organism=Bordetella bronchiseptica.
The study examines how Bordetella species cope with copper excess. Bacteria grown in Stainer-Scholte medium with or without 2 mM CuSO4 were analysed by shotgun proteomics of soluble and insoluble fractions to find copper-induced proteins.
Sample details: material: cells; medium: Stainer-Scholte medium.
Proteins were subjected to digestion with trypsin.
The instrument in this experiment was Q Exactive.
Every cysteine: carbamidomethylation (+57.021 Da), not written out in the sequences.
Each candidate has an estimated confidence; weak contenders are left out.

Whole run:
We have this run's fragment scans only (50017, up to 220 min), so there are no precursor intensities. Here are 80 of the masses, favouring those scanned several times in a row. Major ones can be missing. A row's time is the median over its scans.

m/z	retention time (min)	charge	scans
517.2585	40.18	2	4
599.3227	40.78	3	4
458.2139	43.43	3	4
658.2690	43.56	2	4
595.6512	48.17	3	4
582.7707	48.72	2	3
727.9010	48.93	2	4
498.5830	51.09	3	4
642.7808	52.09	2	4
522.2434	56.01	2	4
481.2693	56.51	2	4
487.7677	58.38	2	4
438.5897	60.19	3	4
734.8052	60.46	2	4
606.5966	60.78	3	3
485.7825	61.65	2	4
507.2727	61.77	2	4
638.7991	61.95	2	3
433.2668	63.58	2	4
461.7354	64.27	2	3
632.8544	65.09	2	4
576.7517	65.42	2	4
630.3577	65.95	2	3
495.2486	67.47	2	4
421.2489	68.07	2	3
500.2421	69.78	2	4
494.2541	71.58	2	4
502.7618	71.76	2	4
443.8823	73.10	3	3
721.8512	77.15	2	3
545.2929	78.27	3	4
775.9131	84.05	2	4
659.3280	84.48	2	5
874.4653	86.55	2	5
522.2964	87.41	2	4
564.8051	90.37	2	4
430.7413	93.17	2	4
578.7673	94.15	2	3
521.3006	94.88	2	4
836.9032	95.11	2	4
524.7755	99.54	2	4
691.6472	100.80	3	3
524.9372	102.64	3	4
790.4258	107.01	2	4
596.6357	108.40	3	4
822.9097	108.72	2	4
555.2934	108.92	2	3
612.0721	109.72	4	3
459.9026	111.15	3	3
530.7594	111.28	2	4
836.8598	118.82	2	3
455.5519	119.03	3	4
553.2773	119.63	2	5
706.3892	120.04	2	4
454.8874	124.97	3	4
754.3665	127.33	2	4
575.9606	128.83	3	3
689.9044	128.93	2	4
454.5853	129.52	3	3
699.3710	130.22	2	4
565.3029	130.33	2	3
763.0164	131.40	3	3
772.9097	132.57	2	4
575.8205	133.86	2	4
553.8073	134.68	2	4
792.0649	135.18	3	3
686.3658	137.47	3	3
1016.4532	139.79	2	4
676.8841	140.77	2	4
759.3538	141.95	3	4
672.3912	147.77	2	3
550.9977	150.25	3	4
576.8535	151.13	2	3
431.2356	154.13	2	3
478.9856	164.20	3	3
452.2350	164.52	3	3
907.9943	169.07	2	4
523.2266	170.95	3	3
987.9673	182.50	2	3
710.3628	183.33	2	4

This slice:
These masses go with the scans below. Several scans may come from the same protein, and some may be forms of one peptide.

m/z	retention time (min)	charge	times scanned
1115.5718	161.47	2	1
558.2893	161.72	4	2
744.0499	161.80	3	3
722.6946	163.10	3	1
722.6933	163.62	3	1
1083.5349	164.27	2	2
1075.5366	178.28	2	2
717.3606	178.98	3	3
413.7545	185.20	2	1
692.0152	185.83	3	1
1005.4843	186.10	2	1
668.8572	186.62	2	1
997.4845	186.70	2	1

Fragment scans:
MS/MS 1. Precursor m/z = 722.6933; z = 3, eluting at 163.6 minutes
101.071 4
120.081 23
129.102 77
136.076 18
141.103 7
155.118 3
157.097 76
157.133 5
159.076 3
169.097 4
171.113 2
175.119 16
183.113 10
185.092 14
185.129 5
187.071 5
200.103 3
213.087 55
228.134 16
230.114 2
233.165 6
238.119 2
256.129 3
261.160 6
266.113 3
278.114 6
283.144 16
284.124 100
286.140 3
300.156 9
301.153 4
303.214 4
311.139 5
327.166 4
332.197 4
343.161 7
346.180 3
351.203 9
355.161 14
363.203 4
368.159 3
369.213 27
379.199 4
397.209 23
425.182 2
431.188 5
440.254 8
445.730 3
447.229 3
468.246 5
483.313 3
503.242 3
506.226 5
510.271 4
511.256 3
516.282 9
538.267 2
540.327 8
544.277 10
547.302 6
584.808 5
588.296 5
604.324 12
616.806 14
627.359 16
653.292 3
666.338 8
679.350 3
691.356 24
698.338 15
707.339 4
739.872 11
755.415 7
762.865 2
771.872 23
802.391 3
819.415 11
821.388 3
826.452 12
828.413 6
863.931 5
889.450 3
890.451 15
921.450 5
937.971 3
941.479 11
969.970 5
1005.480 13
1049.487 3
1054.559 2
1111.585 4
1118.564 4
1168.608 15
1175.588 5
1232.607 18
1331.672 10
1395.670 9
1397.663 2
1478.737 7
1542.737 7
Call: GVAPDAIFYGGLDAQSGPM[Oxidation]KR 99%
Ions assigned: y(1) at 175.119, y(2) at 303.214, y(4) at 547.302, y(5) at 604.324, y(6) at 691.356, y(6)^2 at 346.180, y(7) at 819.415, y(8) at 890.451, y(8)^2 at 445.730, y(9) at 1005.480, y(9)^2 at 503.242, y(10) at 1118.564, y(11) at 1175.588, y(11)^2 at 588.296, y(12) at 1232.607, y(12)^2 at 616.806, y(13) at 1395.670, y(13)^2 at 698.338, y(14) at 1542.737, y(14)^2 at 771.872, y(15)^2 at 828.413, y(16)^2 at 863.931, y(17)^2 at 921.450, y(18)^2 at 969.970, b(2) at 157.097, b(3) at 228.134, b(6) at 511.256, y(5)-CH4SO at 540.327, y(6)-CH4SO at 627.359, y(7)-CH4SO at 755.415, y(7)-NH3 at 802.391, y(8)-CH4SO at 826.452, y(9)-CH4SO at 941.479, y(10)-CH4SO at 1054.559, y(11)-CH4SO at 1111.585, y(12)-CH4SO at 1168.608, y(12)-CH4SO^2 at 584.808, y(13)-CH4SO at 1331.672, y(13)-CH4SO^2 at 666.338, y(14)-CH4SO at 1478.737, y(14)-CH4SO^2 at 739.872, y(14)-H2O^2 at 762.865, y(17)-CH4SO^2 at 889.450, y(18)-CH4SO^2 at 937.971, a(2) at 129.102, int. AP-CO at 141.103, int. AI-CO at 157.133, int. DA-CO at 159.076, int. AP at 169.097, int. VA at 171.113, int. PD-CO at 185.092, int. AI at 185.129, int. DA at 187.071, int. AQ at 200.103, int. PD at 213.087, int. IF-CO at 233.165, int. IF at 261.160, int. YGG at 278.114, int. FY-CO at 283.144, int. APD at 284.124, int. GLD at 286.140, int. DAI at 300.156, int. FY at 311.139, int. AIF at 332.197, int. GGLD at 343.161, int. APDA at 355.161, int. FYG at 368.159, int. PDAI at 397.209, int. FYGG at 425.182, int. PDAIF at 544.277, int. PDAIFY at 707.339, immonium Q at 101.071, immonium F at 120.081, immonium Y at 136.076

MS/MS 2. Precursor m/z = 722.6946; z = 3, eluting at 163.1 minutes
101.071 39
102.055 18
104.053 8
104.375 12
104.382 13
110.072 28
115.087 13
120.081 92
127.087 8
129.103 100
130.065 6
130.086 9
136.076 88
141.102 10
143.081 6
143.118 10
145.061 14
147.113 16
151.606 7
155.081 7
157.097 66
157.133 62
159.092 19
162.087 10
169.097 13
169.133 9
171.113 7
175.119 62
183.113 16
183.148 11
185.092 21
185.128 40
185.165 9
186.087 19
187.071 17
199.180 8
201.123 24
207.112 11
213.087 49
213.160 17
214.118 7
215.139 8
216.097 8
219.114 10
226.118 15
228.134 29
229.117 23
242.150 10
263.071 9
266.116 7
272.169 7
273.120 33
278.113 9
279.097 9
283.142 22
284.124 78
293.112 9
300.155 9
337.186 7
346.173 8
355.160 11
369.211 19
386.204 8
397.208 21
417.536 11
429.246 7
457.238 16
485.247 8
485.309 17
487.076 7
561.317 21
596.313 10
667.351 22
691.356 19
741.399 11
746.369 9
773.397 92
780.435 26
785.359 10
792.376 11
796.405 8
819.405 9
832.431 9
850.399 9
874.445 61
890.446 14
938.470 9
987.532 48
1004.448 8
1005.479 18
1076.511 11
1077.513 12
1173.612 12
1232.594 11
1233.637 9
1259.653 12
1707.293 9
The same precursor as scan 1. The peaks in common include that scan's b(2), b(3), y(1), y(6), y(8), y(9) and y(12).
Call: GVAPDAIFYGGLDAQSGPM[Oxidation]KR 90%
Ions assigned: y(1) at 175.119, y(6) at 691.356, y(8) at 890.446, y(9) at 1005.479, y(12) at 1232.594, b(2) at 157.097, b(3) at 228.134, a(2) at 129.103, int. QSG at 273.120, int. YGG at 278.113, int. APD at 284.124, int. DAI at 300.155, int. APDA at 355.160, int. PDAI at 397.208, immonium Q at 101.071, immonium M at 104.053, immonium F at 120.081, immonium Y at 136.076
Probable second peptide in the scan: ALSGQLTPDMLAAR, charge 2, m/z 722.38; its peaks: b(2) at 185.128, b(5) at 457.238, y(5) at 561.317, y(7) at 773.397, y(8) at 874.445, y(9) at 987.532

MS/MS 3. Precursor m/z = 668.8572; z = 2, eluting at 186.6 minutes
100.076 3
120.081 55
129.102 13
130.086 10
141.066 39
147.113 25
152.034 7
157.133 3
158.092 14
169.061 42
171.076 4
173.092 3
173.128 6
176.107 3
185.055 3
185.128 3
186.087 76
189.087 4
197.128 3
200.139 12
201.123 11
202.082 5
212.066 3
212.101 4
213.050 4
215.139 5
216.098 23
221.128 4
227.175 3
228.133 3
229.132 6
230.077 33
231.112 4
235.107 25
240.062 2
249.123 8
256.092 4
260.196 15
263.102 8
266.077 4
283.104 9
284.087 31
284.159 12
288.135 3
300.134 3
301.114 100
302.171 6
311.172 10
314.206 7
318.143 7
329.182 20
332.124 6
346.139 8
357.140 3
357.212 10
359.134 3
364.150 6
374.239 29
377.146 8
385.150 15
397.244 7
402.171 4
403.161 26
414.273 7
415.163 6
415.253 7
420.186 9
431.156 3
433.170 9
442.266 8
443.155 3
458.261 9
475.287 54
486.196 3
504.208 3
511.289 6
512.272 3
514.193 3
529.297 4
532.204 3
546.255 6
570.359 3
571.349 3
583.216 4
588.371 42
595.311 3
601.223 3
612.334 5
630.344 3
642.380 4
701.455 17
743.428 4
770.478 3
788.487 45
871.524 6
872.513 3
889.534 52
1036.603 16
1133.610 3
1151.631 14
Call: ANDFTSILTNIK 99%
Ions assigned: y(1) at 147.113, y(2) at 260.196, y(3) at 374.239, y(4) at 475.287, y(5) at 588.371, y(6) at 701.455, y(7) at 788.487, y(8) at 889.534, y(9) at 1036.603, y(10) at 1151.631, b(2) at 186.087, b(3) at 301.114, y(1)-H2O at 129.102, y(1)-NH3 at 130.086, y(3)-NH3 at 357.212, y(4)-NH3 at 458.261, y(5)-H2O at 570.359, y(5)-NH3 at 571.349, y(7)-H2O at 770.478, y(8)-H2O at 871.524, y(8)-NH3 at 872.513, y(10)-H2O at 1133.610, b(2)-NH3 at 169.061, b(3)-H2O at 283.104, b(3)-NH3 at 284.087, b(4)-NH3 at 431.156, b(5)-NH3 at 532.204, a(2) at 158.092, int. TS-H2O at 171.076, int. SI-CO at 173.128, int. TS at 189.087, int. LT-H2O at 197.128, int. NI-CO at 200.139, int. SI at 201.123, int. ND-CO at 202.082, int. LT at 215.139, int. TN at 216.098, int. FT-CO at 221.128, int. IL at 227.175, int. NI at 228.133, int. ND at 230.077, int. FT-H2O at 231.112, int. DF-CO at 235.107, int. FT at 249.123, int. DF at 263.102, int. TSI-H2O at 284.159, int. TSI at 302.171, int. LTN-H2O at 311.172, int. SIL at 314.206, int. LTN at 329.182, int. DFT-H2O at 346.139, int. DFT at 364.150, int. NDF at 377.146, int. TSIL at 415.253, int. ILTN at 442.266, immonium F at 120.081

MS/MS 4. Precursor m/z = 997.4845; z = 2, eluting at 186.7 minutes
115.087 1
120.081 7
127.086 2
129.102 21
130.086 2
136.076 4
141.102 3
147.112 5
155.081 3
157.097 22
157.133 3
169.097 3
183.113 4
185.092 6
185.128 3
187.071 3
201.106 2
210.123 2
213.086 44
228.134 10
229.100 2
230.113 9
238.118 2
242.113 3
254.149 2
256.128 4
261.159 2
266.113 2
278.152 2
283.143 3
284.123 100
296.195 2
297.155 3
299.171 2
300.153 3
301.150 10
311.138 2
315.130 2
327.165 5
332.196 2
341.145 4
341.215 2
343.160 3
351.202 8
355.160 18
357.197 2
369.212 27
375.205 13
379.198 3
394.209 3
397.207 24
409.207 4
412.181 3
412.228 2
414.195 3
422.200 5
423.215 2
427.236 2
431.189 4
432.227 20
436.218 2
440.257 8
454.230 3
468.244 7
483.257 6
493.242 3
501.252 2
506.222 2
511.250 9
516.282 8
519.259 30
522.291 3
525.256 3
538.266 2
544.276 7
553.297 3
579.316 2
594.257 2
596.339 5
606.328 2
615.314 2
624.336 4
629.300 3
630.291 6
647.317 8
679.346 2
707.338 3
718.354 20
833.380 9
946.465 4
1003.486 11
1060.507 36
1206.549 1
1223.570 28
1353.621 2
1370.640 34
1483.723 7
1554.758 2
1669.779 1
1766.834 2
Relative to scan 1, the neutral mass is about 172.10 Da lighter. Recurring here: that scan's b(2), b(3) and b(6). Shifted by that mass: that scan's y(4) to 375.205 (y(3) here), y(5) to 432.227 (y(4) here), y(6) to 519.259 (y(5) here), y(7) to 647.317 (y(6) here), y(8) to 718.354 (y(7) here).
Call: GVAPDAIFYGGLDAQSGPMK 99%
Ions assigned: y(1) at 147.112, y(2) at 278.152, y(3) at 375.205, y(4) at 432.227, y(5) at 519.259, y(6) at 647.317, y(7) at 718.354, y(8) at 833.380, y(9) at 946.465, y(10) at 1003.486, y(11) at 1060.507, y(12) at 1223.570, y(13) at 1370.640, y(14) at 1483.723, y(15) at 1554.758, y(16) at 1669.779, y(17) at 1766.834, b(2) at 157.097, b(3) at 228.134, b(6) at 511.250, b(7) at 624.336, y(1)-NH3 at 130.086, y(3)-H2O at 357.197, y(5)-H2O at 501.252, y(6)-H2O at 629.300, y(6)-NH3 at 630.291, y(12)-NH3 at 1206.549, y(13)-NH3 at 1353.621, b(3)-H2O at 210.123, b(5)-H2O at 422.200, b(6)-H2O at 493.242, b(7)-H2O at 606.328, a(2) at 129.102, a(6) at 483.257, a(7) at 596.339, int. GP-CO at 127.086, int. AP-CO at 141.102, int. GP at 155.081, int. AI-CO at 157.133, int. AP at 169.097, int. PD-CO at 185.092, int. AI at 185.128, int. DA at 187.071, int. PM-CO at 201.106, int. PD at 213.086, int. PM at 229.100, int. SGP at 242.113, int. IF at 261.159, int. FY-CO at 283.143, int. APD at 284.123, int. DAI at 300.153, int. FY at 311.138, int. DAQ at 315.130, int. AIF at 332.196, int. GGLD at 343.160, int. APDA at 355.160, int. PDAI at 397.207, int. PDAIF at 544.276, int. PDAIFY at 707.338, immonium F at 120.081, immonium Y at 136.076

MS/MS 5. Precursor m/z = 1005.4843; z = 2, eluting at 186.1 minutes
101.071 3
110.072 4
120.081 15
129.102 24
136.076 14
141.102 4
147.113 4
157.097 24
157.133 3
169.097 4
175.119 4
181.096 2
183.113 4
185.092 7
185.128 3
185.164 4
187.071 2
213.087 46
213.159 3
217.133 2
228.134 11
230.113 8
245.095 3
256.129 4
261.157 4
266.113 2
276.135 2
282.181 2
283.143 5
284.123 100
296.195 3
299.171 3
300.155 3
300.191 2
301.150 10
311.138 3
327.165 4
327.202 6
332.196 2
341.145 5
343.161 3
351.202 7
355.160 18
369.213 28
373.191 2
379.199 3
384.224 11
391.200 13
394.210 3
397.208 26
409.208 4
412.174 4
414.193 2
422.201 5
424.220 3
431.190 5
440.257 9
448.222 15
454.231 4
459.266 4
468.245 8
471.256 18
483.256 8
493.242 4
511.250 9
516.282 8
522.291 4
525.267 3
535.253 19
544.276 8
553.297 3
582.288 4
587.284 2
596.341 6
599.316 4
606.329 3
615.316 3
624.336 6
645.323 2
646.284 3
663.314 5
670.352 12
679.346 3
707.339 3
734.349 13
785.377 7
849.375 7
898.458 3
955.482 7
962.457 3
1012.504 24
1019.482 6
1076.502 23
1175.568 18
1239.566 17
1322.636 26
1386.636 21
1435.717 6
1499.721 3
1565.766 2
Relative to scan 4, this peptide measures about 16.00 Da heavier. The peaks in common include scan 4's b(2), b(3), b(6), b(7) and y(1). Shifted by that mass: that scan's y(3) to 391.200, y(4) to 448.222, y(5) to 535.253, y(6) to 663.314, y(7) to 734.349.
Call: GVAPDAIFYGGLDAQSGPM[Oxidation]K 99%
Ions assigned: y(1) at 147.113, y(3) at 391.200, y(4) at 448.222, y(5) at 535.253, y(6) at 663.314, y(7) at 734.349, y(8) at 849.375, y(9) at 962.457, y(10) at 1019.482, y(11) at 1076.502, y(12) at 1239.566, y(13) at 1386.636, y(14) at 1499.721, b(2) at 157.097, b(3) at 228.134, b(6) at 511.250, b(7) at 624.336, y(3)-CH4SO at 327.202, y(3)-H2O at 373.191, y(4)-CH4SO at 384.224, y(4)-NH3 at 431.190, y(5)-CH4SO at 471.256, y(6)-CH4SO at 599.316, y(6)-NH3 at 646.284, y(7)-CH4SO at 670.352, y(8)-CH4SO at 785.377, y(9)-CH4SO at 898.458, y(10)-CH4SO at 955.482, y(11)-CH4SO at 1012.504, y(12)-CH4SO at 1175.568, y(13)-CH4SO at 1322.636, y(14)-CH4SO at 1435.717, b(5)-H2O at 422.201, b(6)-H2O at 493.242, b(7)-H2O at 606.329, a(2) at 129.102, a(6) at 483.256, a(7) at 596.341, int. APD at 284.123, int. DAI at 300.155, int. AIF at 332.196, int. GGLD at 343.161, int. APDA at 355.160, int. PDAI at 397.208, int. IFY at 424.220, int. PDAIF at 544.276, int. PDAIFY at 707.339, immonium Q at 101.071, immonium F at 120.081, immonium Y at 136.076

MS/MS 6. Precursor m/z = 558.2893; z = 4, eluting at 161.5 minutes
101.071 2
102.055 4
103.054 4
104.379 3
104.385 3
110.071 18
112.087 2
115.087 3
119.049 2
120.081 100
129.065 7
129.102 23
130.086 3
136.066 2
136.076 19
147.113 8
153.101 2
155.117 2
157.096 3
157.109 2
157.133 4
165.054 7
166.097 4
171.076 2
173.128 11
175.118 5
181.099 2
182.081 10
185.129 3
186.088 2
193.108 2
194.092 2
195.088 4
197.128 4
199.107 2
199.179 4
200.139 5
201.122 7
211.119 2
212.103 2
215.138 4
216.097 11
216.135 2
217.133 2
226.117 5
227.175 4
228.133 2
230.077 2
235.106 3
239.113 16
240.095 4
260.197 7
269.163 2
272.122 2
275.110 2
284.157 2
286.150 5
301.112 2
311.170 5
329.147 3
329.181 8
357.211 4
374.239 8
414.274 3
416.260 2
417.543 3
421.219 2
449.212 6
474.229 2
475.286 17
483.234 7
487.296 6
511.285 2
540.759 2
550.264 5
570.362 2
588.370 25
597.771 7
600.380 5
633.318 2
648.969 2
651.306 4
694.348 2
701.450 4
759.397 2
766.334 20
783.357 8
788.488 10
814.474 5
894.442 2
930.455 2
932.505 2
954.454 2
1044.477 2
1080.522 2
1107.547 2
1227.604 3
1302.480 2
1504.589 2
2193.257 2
Relative to scan 3, this peptide measures about 893.43 Da heavier. Shared peaks include scan 3's y(1), y(2), y(3), y(4), y(5), y(6) and y(7).
Call: REYTTDKANDFTSILTNIK 99%
Ions assigned: y(1) at 147.113, y(2) at 260.197, y(3) at 374.239, y(4) at 475.286, y(5) at 588.370, y(6) at 701.450, y(7) at 788.488, b(2) at 286.150, b(3) at 449.212, b(4) at 550.264, b(5) at 651.306, b(6) at 766.334, b(7) at 894.442, b(8)^2 at 483.234, b(10)^2 at 597.771, y(1)-H2O at 129.102, y(1)-NH3 at 130.086, y(3)-NH3 at 357.211, y(5)-H2O at 570.362, b(8)-H2O^2 at 474.229, a(3) at 421.219, int. SI-CO at 173.128, int. AN at 186.088, int. LT-H2O at 197.128, int. IL-CO at 199.179, int. KA at 200.139, int. SI at 201.122, int. LT at 215.138, int. TN at 216.097, int. IL at 227.175, int. NI at 228.133, int. ND at 230.077, int. AND at 301.112, int. LTN-H2O at 311.170, int. LTN at 329.181, immonium E at 102.055, immonium R-NH3 at 112.087, immonium F at 120.081, immonium Y at 136.076
Probable second peptide in the scan: EQGVDLSKDVLALQR, charge 3, m/z 557.64; its peaks: y(1) at 175.118, y(3) at 416.260, y(4) at 487.296, y(5) at 600.380, y(7) at 814.474

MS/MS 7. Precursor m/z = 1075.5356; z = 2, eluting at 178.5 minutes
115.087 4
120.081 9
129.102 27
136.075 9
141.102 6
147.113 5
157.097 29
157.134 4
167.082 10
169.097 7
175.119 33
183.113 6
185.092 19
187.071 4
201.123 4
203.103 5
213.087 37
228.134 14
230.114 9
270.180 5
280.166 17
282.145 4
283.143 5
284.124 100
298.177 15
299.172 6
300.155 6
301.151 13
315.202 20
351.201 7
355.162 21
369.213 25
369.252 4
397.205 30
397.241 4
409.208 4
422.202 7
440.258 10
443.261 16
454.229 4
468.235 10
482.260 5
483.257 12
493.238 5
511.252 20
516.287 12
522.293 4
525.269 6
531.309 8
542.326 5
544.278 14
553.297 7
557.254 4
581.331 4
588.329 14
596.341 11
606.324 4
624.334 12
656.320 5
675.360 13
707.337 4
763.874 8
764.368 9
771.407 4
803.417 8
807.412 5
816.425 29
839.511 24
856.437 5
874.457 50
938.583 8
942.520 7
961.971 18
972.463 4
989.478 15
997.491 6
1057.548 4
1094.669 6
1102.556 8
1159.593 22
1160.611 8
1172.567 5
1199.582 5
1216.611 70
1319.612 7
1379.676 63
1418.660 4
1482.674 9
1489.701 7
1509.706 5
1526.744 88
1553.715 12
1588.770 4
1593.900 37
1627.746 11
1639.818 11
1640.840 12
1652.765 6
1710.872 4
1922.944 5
Compared with scan 1, this peptide measures about 16.00 Da lighter. Shared peaks include scan 1's b(2), b(3), b(6) and y(1). Shifted by that mass: scan 1's y(4) to 531.309, y(5) to 588.329, y(6) to 675.360, y(7) to 803.417, y(8) to 874.457.
Call: GVAPDAIFYGGLDAQSGPMKR 99%
Ions assigned: y(1) at 175.119, y(4) at 531.309, y(5) at 588.329, y(6) at 675.360, y(7) at 803.417, y(8) at 874.457, y(9) at 989.478, y(10) at 1102.556, y(11) at 1159.593, y(12) at 1216.611, y(13) at 1379.676, y(14) at 1526.744, y(14)^2 at 763.874, y(15) at 1639.818, y(16) at 1710.872, y(18) at 1922.944, y(18)^2 at 961.971, y(19)^2 at 997.491, b(2) at 157.097, b(3) at 228.134, b(6) at 511.252, b(7) at 624.334, b(8) at 771.407, y(8)-H2O at 856.437, y(9)-NH3 at 972.463, y(12)-NH3 at 1199.582, y(14)-NH3 at 1509.706, b(5)-H2O at 422.202, b(6)-H2O at 493.238, b(7)-H2O at 606.324, a(2) at 129.102, a(6) at 483.257, a(7) at 596.341, int. AP-CO at 141.102, int. AP at 169.097, int. PD-CO at 185.092, int. DA at 187.071, int. PD at 213.087, int. APD at 284.124, int. APDA at 355.162, int. PDAI at 397.205, int. PDAIF at 544.278, int. PDAIFY at 707.337, immonium F at 120.081, immonium Y at 136.075
Probable second peptide in the scan: TTPSIVAYM[Oxidation]DDGETLVGAPAK, charge 2, m/z 1076.53; its peaks: y(1) at 147.113, b(2) at 203.103, b(3) at 300.155, y(3) at 315.202, y(5) at 443.261, y(6) at 542.326, y(10) at 942.520, y(11) at 1057.548, y(13) at 1319.612, y(14) at 1482.674, y(15) at 1553.715

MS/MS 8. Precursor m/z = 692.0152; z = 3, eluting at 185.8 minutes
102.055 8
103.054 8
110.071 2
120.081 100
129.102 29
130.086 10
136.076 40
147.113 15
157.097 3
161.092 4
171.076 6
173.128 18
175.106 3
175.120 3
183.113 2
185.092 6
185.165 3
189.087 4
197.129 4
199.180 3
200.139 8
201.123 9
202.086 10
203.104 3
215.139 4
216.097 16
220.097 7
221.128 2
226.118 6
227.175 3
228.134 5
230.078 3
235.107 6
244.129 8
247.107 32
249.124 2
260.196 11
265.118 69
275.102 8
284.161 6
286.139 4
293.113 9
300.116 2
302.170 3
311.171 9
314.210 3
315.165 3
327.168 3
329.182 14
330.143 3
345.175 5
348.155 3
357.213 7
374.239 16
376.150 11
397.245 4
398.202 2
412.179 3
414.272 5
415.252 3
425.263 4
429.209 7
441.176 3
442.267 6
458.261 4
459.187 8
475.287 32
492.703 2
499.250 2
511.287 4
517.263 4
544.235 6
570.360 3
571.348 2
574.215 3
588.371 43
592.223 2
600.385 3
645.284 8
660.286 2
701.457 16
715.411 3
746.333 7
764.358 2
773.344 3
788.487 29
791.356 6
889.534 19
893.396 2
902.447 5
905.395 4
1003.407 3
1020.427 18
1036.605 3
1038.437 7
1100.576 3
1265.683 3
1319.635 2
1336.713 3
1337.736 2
Against scan 6, the neutral mass is about 156.10 Da lighter. Shared peaks include scan 6's y(1), y(2), y(3), y(4), y(5), y(6) and y(7). Shifted by that mass: that scan's b(3) to 293.113 (b(2) here).
Call: EYTTDKANDFTSILTNIK 99%
Ions assigned: y(1) at 147.113, y(2) at 260.196, y(3) at 374.239, y(4) at 475.287, y(5) at 588.371, y(6) at 701.457, y(7) at 788.487, y(8) at 889.534, y(9) at 1036.605, y(11) at 1265.683, y(12) at 1336.713, b(2) at 293.113, b(9) at 1038.437, y(1)-H2O at 129.102, y(1)-NH3 at 130.086, y(3)-NH3 at 357.213, y(4)-NH3 at 458.261, y(5)-H2O at 570.360, y(5)-NH3 at 571.348, b(2)-H2O at 275.102, b(3)-H2O at 376.150, b(5)-H2O at 592.223, b(7)-H2O at 791.356, b(8)-H2O at 905.395, b(9)-H2O at 1020.427, a(1) at 102.055, a(2) at 265.118, int. TS-CO at 161.092, int. TS-H2O at 171.076, int. SI-CO at 173.128, int. TT-CO at 175.106, int. SI-H2O at 183.113, int. TT-H2O at 185.092, int. TS at 189.087, int. LT-H2O at 197.129, int. IL-CO at 199.180, int. KA at 200.139, int. SI at 201.123, int. TT at 203.104, int. LT at 215.139, int. TN at 216.097, int. FT-CO at 221.128, int. IL at 227.175, int. NI at 228.134, int. ND at 230.078, int. DK at 244.129, int. FT at 249.124, int. TSI-H2O at 284.161, int. TSI at 302.170, int. LTN-H2O at 311.171, int. SIL at 314.210, int. DKA at 315.165, int. TDK-H2O at 327.168, int. LTN at 329.182, int. TDK at 345.175, int. TSIL at 415.252, int. DKAN at 429.209, int. ILTN at 442.267, immonium F at 120.081, immonium Y at 136.076

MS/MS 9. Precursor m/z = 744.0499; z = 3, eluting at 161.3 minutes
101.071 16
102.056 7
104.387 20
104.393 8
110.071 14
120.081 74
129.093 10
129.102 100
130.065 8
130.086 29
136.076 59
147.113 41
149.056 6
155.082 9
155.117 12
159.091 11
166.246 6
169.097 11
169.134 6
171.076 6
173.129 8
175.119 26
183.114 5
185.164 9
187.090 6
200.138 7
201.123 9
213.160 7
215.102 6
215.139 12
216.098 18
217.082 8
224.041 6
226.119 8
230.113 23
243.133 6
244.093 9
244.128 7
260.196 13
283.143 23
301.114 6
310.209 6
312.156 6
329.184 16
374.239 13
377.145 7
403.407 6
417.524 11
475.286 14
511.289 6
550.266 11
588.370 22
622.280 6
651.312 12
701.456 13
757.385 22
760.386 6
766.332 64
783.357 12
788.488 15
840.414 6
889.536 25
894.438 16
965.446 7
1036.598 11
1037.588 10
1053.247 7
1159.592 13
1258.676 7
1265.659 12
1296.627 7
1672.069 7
Same neutral mass as scan 6, in a different charge state and at about the same time. Shared peaks include scan 6's b(7), y(1), y(2), y(3), y(4), y(5), y(6) and y(7).
Call: REYTTDKANDFTSILTNIK 99%
Ions assigned: y(1) at 147.113, y(2) at 260.196, y(3) at 374.239, y(4) at 475.286, y(5) at 588.370, y(6) at 701.456, y(7) at 788.488, y(8) at 889.536, y(9) at 1036.598, y(11) at 1265.659, b(4) at 550.266, b(5) at 651.312, b(6) at 766.332, b(7) at 894.438, y(1)-H2O at 129.102, y(1)-NH3 at 130.086, int. SI-CO at 173.129, int. SI-H2O at 183.114, int. KA at 200.138, int. SI at 201.123, int. LT at 215.139, int. TN at 216.098, int. TD at 217.082, int. DK at 244.128, int. AND at 301.114, int. LTN at 329.184, int. NDF at 377.145, immonium E at 102.056, immonium F at 120.081, immonium Y at 136.076

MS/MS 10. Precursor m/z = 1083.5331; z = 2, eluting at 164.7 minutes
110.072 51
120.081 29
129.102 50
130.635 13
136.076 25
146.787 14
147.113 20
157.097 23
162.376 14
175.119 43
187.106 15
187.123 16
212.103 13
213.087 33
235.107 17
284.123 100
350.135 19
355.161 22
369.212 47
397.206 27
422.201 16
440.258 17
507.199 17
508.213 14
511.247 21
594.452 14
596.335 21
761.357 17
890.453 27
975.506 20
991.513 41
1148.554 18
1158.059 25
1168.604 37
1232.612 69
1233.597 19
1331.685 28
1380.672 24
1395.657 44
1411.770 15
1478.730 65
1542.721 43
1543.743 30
The same neutral mass as scan 1, at another charge. Recurring here: scan 1's b(2), b(6), y(1), y(8), y(12), y(13) and y(14).
Call: GVAPDAIFYGGLDAQSGPM[Oxidation]KR 90%
Ions assigned: y(1) at 175.119, y(8) at 890.453, y(12) at 1232.612, y(13) at 1395.657, y(14) at 1542.721, b(2) at 157.097, b(6) at 511.247, y(12)-CH4SO at 1168.604, y(14)-CH4SO at 1478.730, b(5)-H2O at 422.201, a(2) at 129.102, int. APD at 284.123, int. APDA at 355.161, int. PDAI at 397.206, immonium F at 120.081, immonium Y at 136.076

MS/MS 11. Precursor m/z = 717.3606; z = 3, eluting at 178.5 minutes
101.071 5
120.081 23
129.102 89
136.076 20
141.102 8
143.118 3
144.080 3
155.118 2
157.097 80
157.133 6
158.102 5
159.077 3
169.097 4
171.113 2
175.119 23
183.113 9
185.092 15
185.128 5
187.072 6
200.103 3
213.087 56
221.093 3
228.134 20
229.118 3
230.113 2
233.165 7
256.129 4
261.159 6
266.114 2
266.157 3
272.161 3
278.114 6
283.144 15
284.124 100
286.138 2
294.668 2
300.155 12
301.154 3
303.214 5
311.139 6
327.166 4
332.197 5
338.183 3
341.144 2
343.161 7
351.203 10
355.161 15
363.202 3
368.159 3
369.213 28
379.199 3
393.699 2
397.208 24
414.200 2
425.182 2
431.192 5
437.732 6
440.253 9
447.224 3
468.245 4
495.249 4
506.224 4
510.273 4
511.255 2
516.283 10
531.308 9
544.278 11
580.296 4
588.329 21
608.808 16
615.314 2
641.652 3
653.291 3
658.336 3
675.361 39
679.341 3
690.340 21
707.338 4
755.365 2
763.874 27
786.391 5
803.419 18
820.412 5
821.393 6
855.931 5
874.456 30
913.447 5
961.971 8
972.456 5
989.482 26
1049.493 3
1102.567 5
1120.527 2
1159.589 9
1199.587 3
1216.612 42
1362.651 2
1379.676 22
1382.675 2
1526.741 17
Same neutral mass as scan 7, in a different charge state and at about the same time. The peaks in common include that scan's y(9), y(10), y(11), y(12), y(13), y(14), y(14)^2 and y(18)^2.
Call: GVAPDAIFYGGLDAQSGPMKR 99%
Ions assigned: y(1) at 175.119, y(2) at 303.214, y(4) at 531.308, y(4)^2 at 266.157, y(5) at 588.329, y(5)^2 at 294.668, y(6) at 675.361, y(6)^2 at 338.183, y(7) at 803.419, y(8) at 874.456, y(8)^2 at 437.732, y(9) at 989.482, y(9)^2 at 495.249, y(10) at 1102.567, y(11) at 1159.589, y(11)^2 at 580.296, y(12) at 1216.612, y(12)^2 at 608.808, y(13) at 1379.676, y(13)^2 at 690.340, y(14) at 1526.741, y(14)^2 at 763.874, y(15)^2 at 820.412, y(16)^2 at 855.931, y(17)^2 at 913.447, y(18)^2 at 961.971, y(18)^3 at 641.652, b(2) at 157.097, b(3) at 228.134, b(6) at 511.255, y(6)-NH3 at 658.336, y(7)-NH3 at 786.391, y(7)-NH3^2 at 393.699, y(9)-NH3 at 972.456, y(12)-NH3 at 1199.587, y(13)-NH3 at 1362.651, y(14)-NH3^2 at 755.365, a(2) at 129.102, int. AP-CO at 141.102, int. VA-CO at 143.118, int. AI-CO at 157.133, int. DA-CO at 159.077, int. AP at 169.097, int. VA at 171.113, int. PD-CO at 185.092, int. AI at 185.128, int. DA at 187.072, int. AQ at 200.103, int. PD at 213.087, int. YG at 221.093, int. LD at 229.118, int. IF-CO at 233.165, int. IF at 261.159, int. YGG at 278.114, int. FY-CO at 283.144, int. APD at 284.124, int. GLD at 286.138, int. DAI at 300.155, int. FY at 311.139, int. AIF at 332.197, int. GGLD at 343.161, int. APDA at 355.161, int. FYG at 368.159, int. PDAI at 397.208, int. FYGG at 425.182, int. DAIF at 447.224, int. PDAIF at 544.278, int. PDAIFY at 707.338, immonium Q at 101.071, immonium F at 120.081, immonium Y at 136.076, b(2) M+1 at 158.102

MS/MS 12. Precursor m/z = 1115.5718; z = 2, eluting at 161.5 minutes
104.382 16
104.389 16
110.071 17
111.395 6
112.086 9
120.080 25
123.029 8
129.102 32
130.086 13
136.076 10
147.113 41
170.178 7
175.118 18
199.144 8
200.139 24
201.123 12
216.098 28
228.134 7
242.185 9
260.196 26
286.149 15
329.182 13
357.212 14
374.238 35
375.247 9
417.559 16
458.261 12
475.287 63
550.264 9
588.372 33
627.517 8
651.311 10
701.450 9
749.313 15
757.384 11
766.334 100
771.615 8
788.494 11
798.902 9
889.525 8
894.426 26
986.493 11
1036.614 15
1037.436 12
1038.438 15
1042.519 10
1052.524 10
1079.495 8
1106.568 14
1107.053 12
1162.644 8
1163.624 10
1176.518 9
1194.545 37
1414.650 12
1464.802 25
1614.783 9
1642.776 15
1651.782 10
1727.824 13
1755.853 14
Same neutral mass as scan 6, at another charge and at about the same time. The peaks in common include scan 6's b(7), y(1), y(2), y(3), y(4), y(5), y(6) and y(7).
Call: REYTTDKANDFTSILTNIK 99%
Ions assigned: y(1) at 147.113, y(2) at 260.196, y(3) at 374.238, y(4) at 475.287, y(5) at 588.372, y(6) at 701.450, y(7) at 788.494, y(8) at 889.525, y(9) at 1036.614, y(13) at 1464.802, b(2) at 286.149, b(4) at 550.264, b(5) at 651.311, b(6) at 766.334, b(7) at 894.426, b(9) at 1079.495, b(10) at 1194.545, b(14) at 1642.776, b(15) at 1755.853, b(18)^2 at 1042.519, y(1)-H2O at 129.102, y(1)-NH3 at 130.086, y(2)-H2O at 242.185, y(3)-NH3 at 357.212, y(4)-NH3 at 458.261, b(6)-NH3 at 749.313, b(10)-H2O at 1176.518, a(14) at 1614.783, p-H2O^2 at 1106.568, p-NH3^2 at 1107.053, int. KA at 200.139, int. SI at 201.123, int. TN at 216.098, int. NI at 228.134, int. LTN at 329.182, immonium R-NH3 at 112.086, immonium F at 120.080, immonium Y at 136.076

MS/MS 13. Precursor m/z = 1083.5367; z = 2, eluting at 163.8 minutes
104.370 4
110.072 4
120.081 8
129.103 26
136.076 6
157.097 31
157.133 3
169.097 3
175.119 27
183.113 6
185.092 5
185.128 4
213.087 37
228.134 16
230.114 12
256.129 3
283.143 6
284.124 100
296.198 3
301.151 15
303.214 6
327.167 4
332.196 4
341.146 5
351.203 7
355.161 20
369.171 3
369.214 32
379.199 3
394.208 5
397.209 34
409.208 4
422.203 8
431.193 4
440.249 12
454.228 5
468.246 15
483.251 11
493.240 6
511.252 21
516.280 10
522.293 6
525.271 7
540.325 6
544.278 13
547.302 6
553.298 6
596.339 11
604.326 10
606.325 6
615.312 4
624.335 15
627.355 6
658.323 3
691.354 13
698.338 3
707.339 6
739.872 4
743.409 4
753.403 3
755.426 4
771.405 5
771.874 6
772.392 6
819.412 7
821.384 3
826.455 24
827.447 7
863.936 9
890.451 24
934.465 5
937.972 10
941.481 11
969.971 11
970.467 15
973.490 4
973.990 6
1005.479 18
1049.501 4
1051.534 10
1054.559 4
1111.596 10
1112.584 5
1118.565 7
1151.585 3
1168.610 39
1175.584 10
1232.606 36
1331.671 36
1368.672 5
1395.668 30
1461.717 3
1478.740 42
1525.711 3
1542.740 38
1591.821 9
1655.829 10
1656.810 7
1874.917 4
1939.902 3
The same neutral mass as scan 1, at another charge and at about the same time. The peaks in common include that scan's y(11), y(12), y(13), y(13)^2, y(14), y(14)^2, y(16)^2 and y(18)^2.
Call: GVAPDAIFYGGLDAQSGPM[Oxidation]KR 99%
Ions assigned: y(1) at 175.119, y(2) at 303.214, y(4) at 547.302, y(5) at 604.326, y(6) at 691.354, y(7) at 819.412, y(8) at 890.451, y(9) at 1005.479, y(10) at 1118.565, y(11) at 1175.584, y(12) at 1232.606, y(13) at 1395.668, y(13)^2 at 698.338, y(14) at 1542.740, y(14)^2 at 771.874, y(15) at 1655.829, y(16)^2 at 863.936, y(18)^2 at 969.971, b(2) at 157.097, b(3) at 228.134, b(6) at 511.252, b(7) at 624.335, b(8) at 771.405, b(9) at 934.465, y(5)-CH4SO at 540.325, y(6)-CH4SO at 627.355, y(8)-CH4SO at 826.455, y(9)-CH4SO at 941.481, y(10)-CH4SO at 1054.559, y(12)-CH4SO at 1168.610, y(13)-CH4SO at 1331.671, y(14)-CH4SO at 1478.740, y(14)-NH3 at 1525.711, y(14)-CH4SO^2 at 739.872, y(15)-CH4SO at 1591.821, y(18)-CH4SO^2 at 937.972, b(5)-H2O at 422.203, b(6)-H2O at 493.240, b(7)-H2O at 606.325, a(2) at 129.103, a(7) at 596.339, a(8) at 743.409, p-CH4SO^2 at 1051.534, int. APD at 284.124, int. AIF at 332.196, int. APDA at 355.161, int. PDAI at 397.209, int. PDAIF at 544.278, int. PDAIFY at 707.339, immonium F at 120.081, immonium Y at 136.076, y(18)^2 M+1 at 970.467

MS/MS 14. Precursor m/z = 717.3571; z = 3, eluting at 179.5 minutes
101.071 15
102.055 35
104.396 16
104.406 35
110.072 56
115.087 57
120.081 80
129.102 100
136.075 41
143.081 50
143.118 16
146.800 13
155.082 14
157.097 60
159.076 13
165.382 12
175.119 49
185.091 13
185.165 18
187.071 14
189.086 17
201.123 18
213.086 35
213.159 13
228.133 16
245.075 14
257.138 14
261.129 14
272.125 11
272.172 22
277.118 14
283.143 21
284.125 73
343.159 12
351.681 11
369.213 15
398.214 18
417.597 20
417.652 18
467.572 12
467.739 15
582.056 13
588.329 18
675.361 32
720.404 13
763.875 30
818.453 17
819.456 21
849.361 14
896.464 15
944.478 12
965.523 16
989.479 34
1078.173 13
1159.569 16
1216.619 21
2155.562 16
Same neutral mass as scan 7, at another charge. Shared peaks include that scan's b(2), b(3), y(1), y(5), y(6), y(9), y(12) and y(14)^2.
Call: GVAPDAIFYGGLDAQSGPMKR 90%
Ions assigned: y(1) at 175.119, y(5) at 588.329, y(6) at 675.361, y(9) at 989.479, y(12) at 1216.619, y(14)^2 at 763.875, b(2) at 157.097, b(3) at 228.133, a(2) at 129.102, int. APD at 284.125, int. GGLD at 343.159, immonium Q at 101.071, immonium F at 120.081, immonium Y at 136.075

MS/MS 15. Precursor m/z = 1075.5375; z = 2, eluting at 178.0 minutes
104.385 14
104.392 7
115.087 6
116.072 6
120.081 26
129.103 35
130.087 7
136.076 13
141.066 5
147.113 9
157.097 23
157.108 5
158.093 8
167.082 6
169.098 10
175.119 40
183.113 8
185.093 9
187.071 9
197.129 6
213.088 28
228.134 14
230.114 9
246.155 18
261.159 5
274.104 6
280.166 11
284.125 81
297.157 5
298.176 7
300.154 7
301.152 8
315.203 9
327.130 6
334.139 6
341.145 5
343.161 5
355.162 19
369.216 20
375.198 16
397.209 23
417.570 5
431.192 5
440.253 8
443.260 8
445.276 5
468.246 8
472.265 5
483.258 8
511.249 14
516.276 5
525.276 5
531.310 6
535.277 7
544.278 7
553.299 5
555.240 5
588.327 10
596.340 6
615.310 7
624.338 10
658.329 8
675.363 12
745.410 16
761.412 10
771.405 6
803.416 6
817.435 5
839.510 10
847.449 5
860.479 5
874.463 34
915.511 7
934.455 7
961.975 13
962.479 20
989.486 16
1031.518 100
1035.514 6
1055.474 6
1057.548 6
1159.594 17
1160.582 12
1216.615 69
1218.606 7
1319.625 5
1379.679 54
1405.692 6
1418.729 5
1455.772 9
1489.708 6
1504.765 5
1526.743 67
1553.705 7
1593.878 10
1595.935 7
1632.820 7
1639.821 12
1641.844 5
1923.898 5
Same neutral mass as scan 11, in a different charge state and at about the same time. Recurring here: scan 11's y(7), y(8), y(9), y(11), y(12), y(13), y(14) and y(18)^2.
Call: GVAPDAIFYGGLDAQSGPMKR 99%
Ions assigned: y(1) at 175.119, y(4) at 531.310, y(5) at 588.327, y(6) at 675.363, y(7) at 803.416, y(8) at 874.463, y(9) at 989.486, y(11) at 1159.594, y(12) at 1216.615, y(13) at 1379.679, y(14) at 1526.743, y(15) at 1639.821, y(18)^2 at 961.975, b(2) at 157.097, b(3) at 228.134, b(6) at 511.249, b(7) at 624.338, b(8) at 771.405, y(1)-H2O at 157.108, y(1)-NH3 at 158.093, y(6)-NH3 at 658.329, a(2) at 129.103, a(6) at 483.258, a(7) at 596.340, int. APD at 284.125, int. GGLD at 343.161, int. APDA at 355.162, int. PDAI at 397.209, int. PDAIF at 544.278, immonium F at 120.081, immonium Y at 136.076, y(18)^2 M+1 at 962.479
Probable second peptide in the scan: TTPSIVAYM[Oxidation]DDGETLVGAPAK, charge 2, m/z 1076.53; its peaks: y(1) at 147.113, b(3) at 300.154, y(3) at 315.203, y(5) at 443.260, y(11) at 1057.548, y(13) at 1319.625

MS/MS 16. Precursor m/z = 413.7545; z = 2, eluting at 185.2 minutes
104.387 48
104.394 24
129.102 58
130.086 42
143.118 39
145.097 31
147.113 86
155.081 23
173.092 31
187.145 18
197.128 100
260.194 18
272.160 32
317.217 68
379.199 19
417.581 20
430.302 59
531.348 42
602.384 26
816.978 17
Call: [Gln->pyro-Glu]-QLATLGLK 99%
Ions assigned: y(1) at 147.113, y(2) at 260.194, y(3) at 317.217, y(4) at 430.302, y(5) at 531.348, y(6) at 602.384, y(1)-H2O at 129.102, y(1)-NH3 at 130.086, b(4)-H2O at 379.199, a(2) at 197.128, int. AT-CO at 145.097, int. AT-H2O at 155.081, int. AT at 173.092, int. TLG at 272.160

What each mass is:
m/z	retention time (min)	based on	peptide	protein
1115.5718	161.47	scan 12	REYTTDKANDFTSILTNIK	ABC transport solute-binding protein (A0A0H3LL49)
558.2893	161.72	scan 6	REYTTDKANDFTSILTNIK	ABC transport solute-binding protein (A0A0H3LL49)
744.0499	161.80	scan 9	REYTTDKANDFTSILTNIK	ABC transport solute-binding protein (A0A0H3LL49)
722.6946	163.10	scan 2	GVAPDAIFYGGLDAQSGPM[Oxidation]KR	ABC transport solute-binding protein (A0A0H3LL49)
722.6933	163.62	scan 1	GVAPDAIFYGGLDAQSGPM[Oxidation]KR	ABC transport solute-binding protein (A0A0H3LL49)
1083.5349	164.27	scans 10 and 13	GVAPDAIFYGGLDAQSGPM[Oxidation]KR	ABC transport solute-binding protein (A0A0H3LL49)
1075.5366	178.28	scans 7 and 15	GVAPDAIFYGGLDAQSGPMKR	ABC transport solute-binding protein (A0A0H3LL49)
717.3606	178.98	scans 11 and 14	GVAPDAIFYGGLDAQSGPMKR	ABC transport solute-binding protein (A0A0H3LL49)
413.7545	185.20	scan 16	[Gln->pyro-Glu]-QLATLGLK	ABC transport solute-binding protein (A0A0H3LL49)
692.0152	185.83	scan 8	EYTTDKANDFTSILTNIK	ABC transport solute-binding protein (A0A0H3LL49)
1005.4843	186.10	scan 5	GVAPDAIFYGGLDAQSGPM[Oxidation]K	ABC transport solute-binding protein (A0A0H3LL49)
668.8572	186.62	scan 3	ANDFTSILTNIK	ABC transport solute-binding protein (A0A0H3LL49)
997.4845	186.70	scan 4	GVAPDAIFYGGLDAQSGPMK	ABC transport solute-binding protein (A0A0H3LL49)

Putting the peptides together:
- Scans 1, 2, 3, 4, 5, 6, 7, 8, 9, 10, 11, 12, 13, 14, 15 and 16: 6 peptides of ABC transport solute-binding protein (BB2025, A0A0H3LL49). These scans cover residues 199-246 of its 381 residues.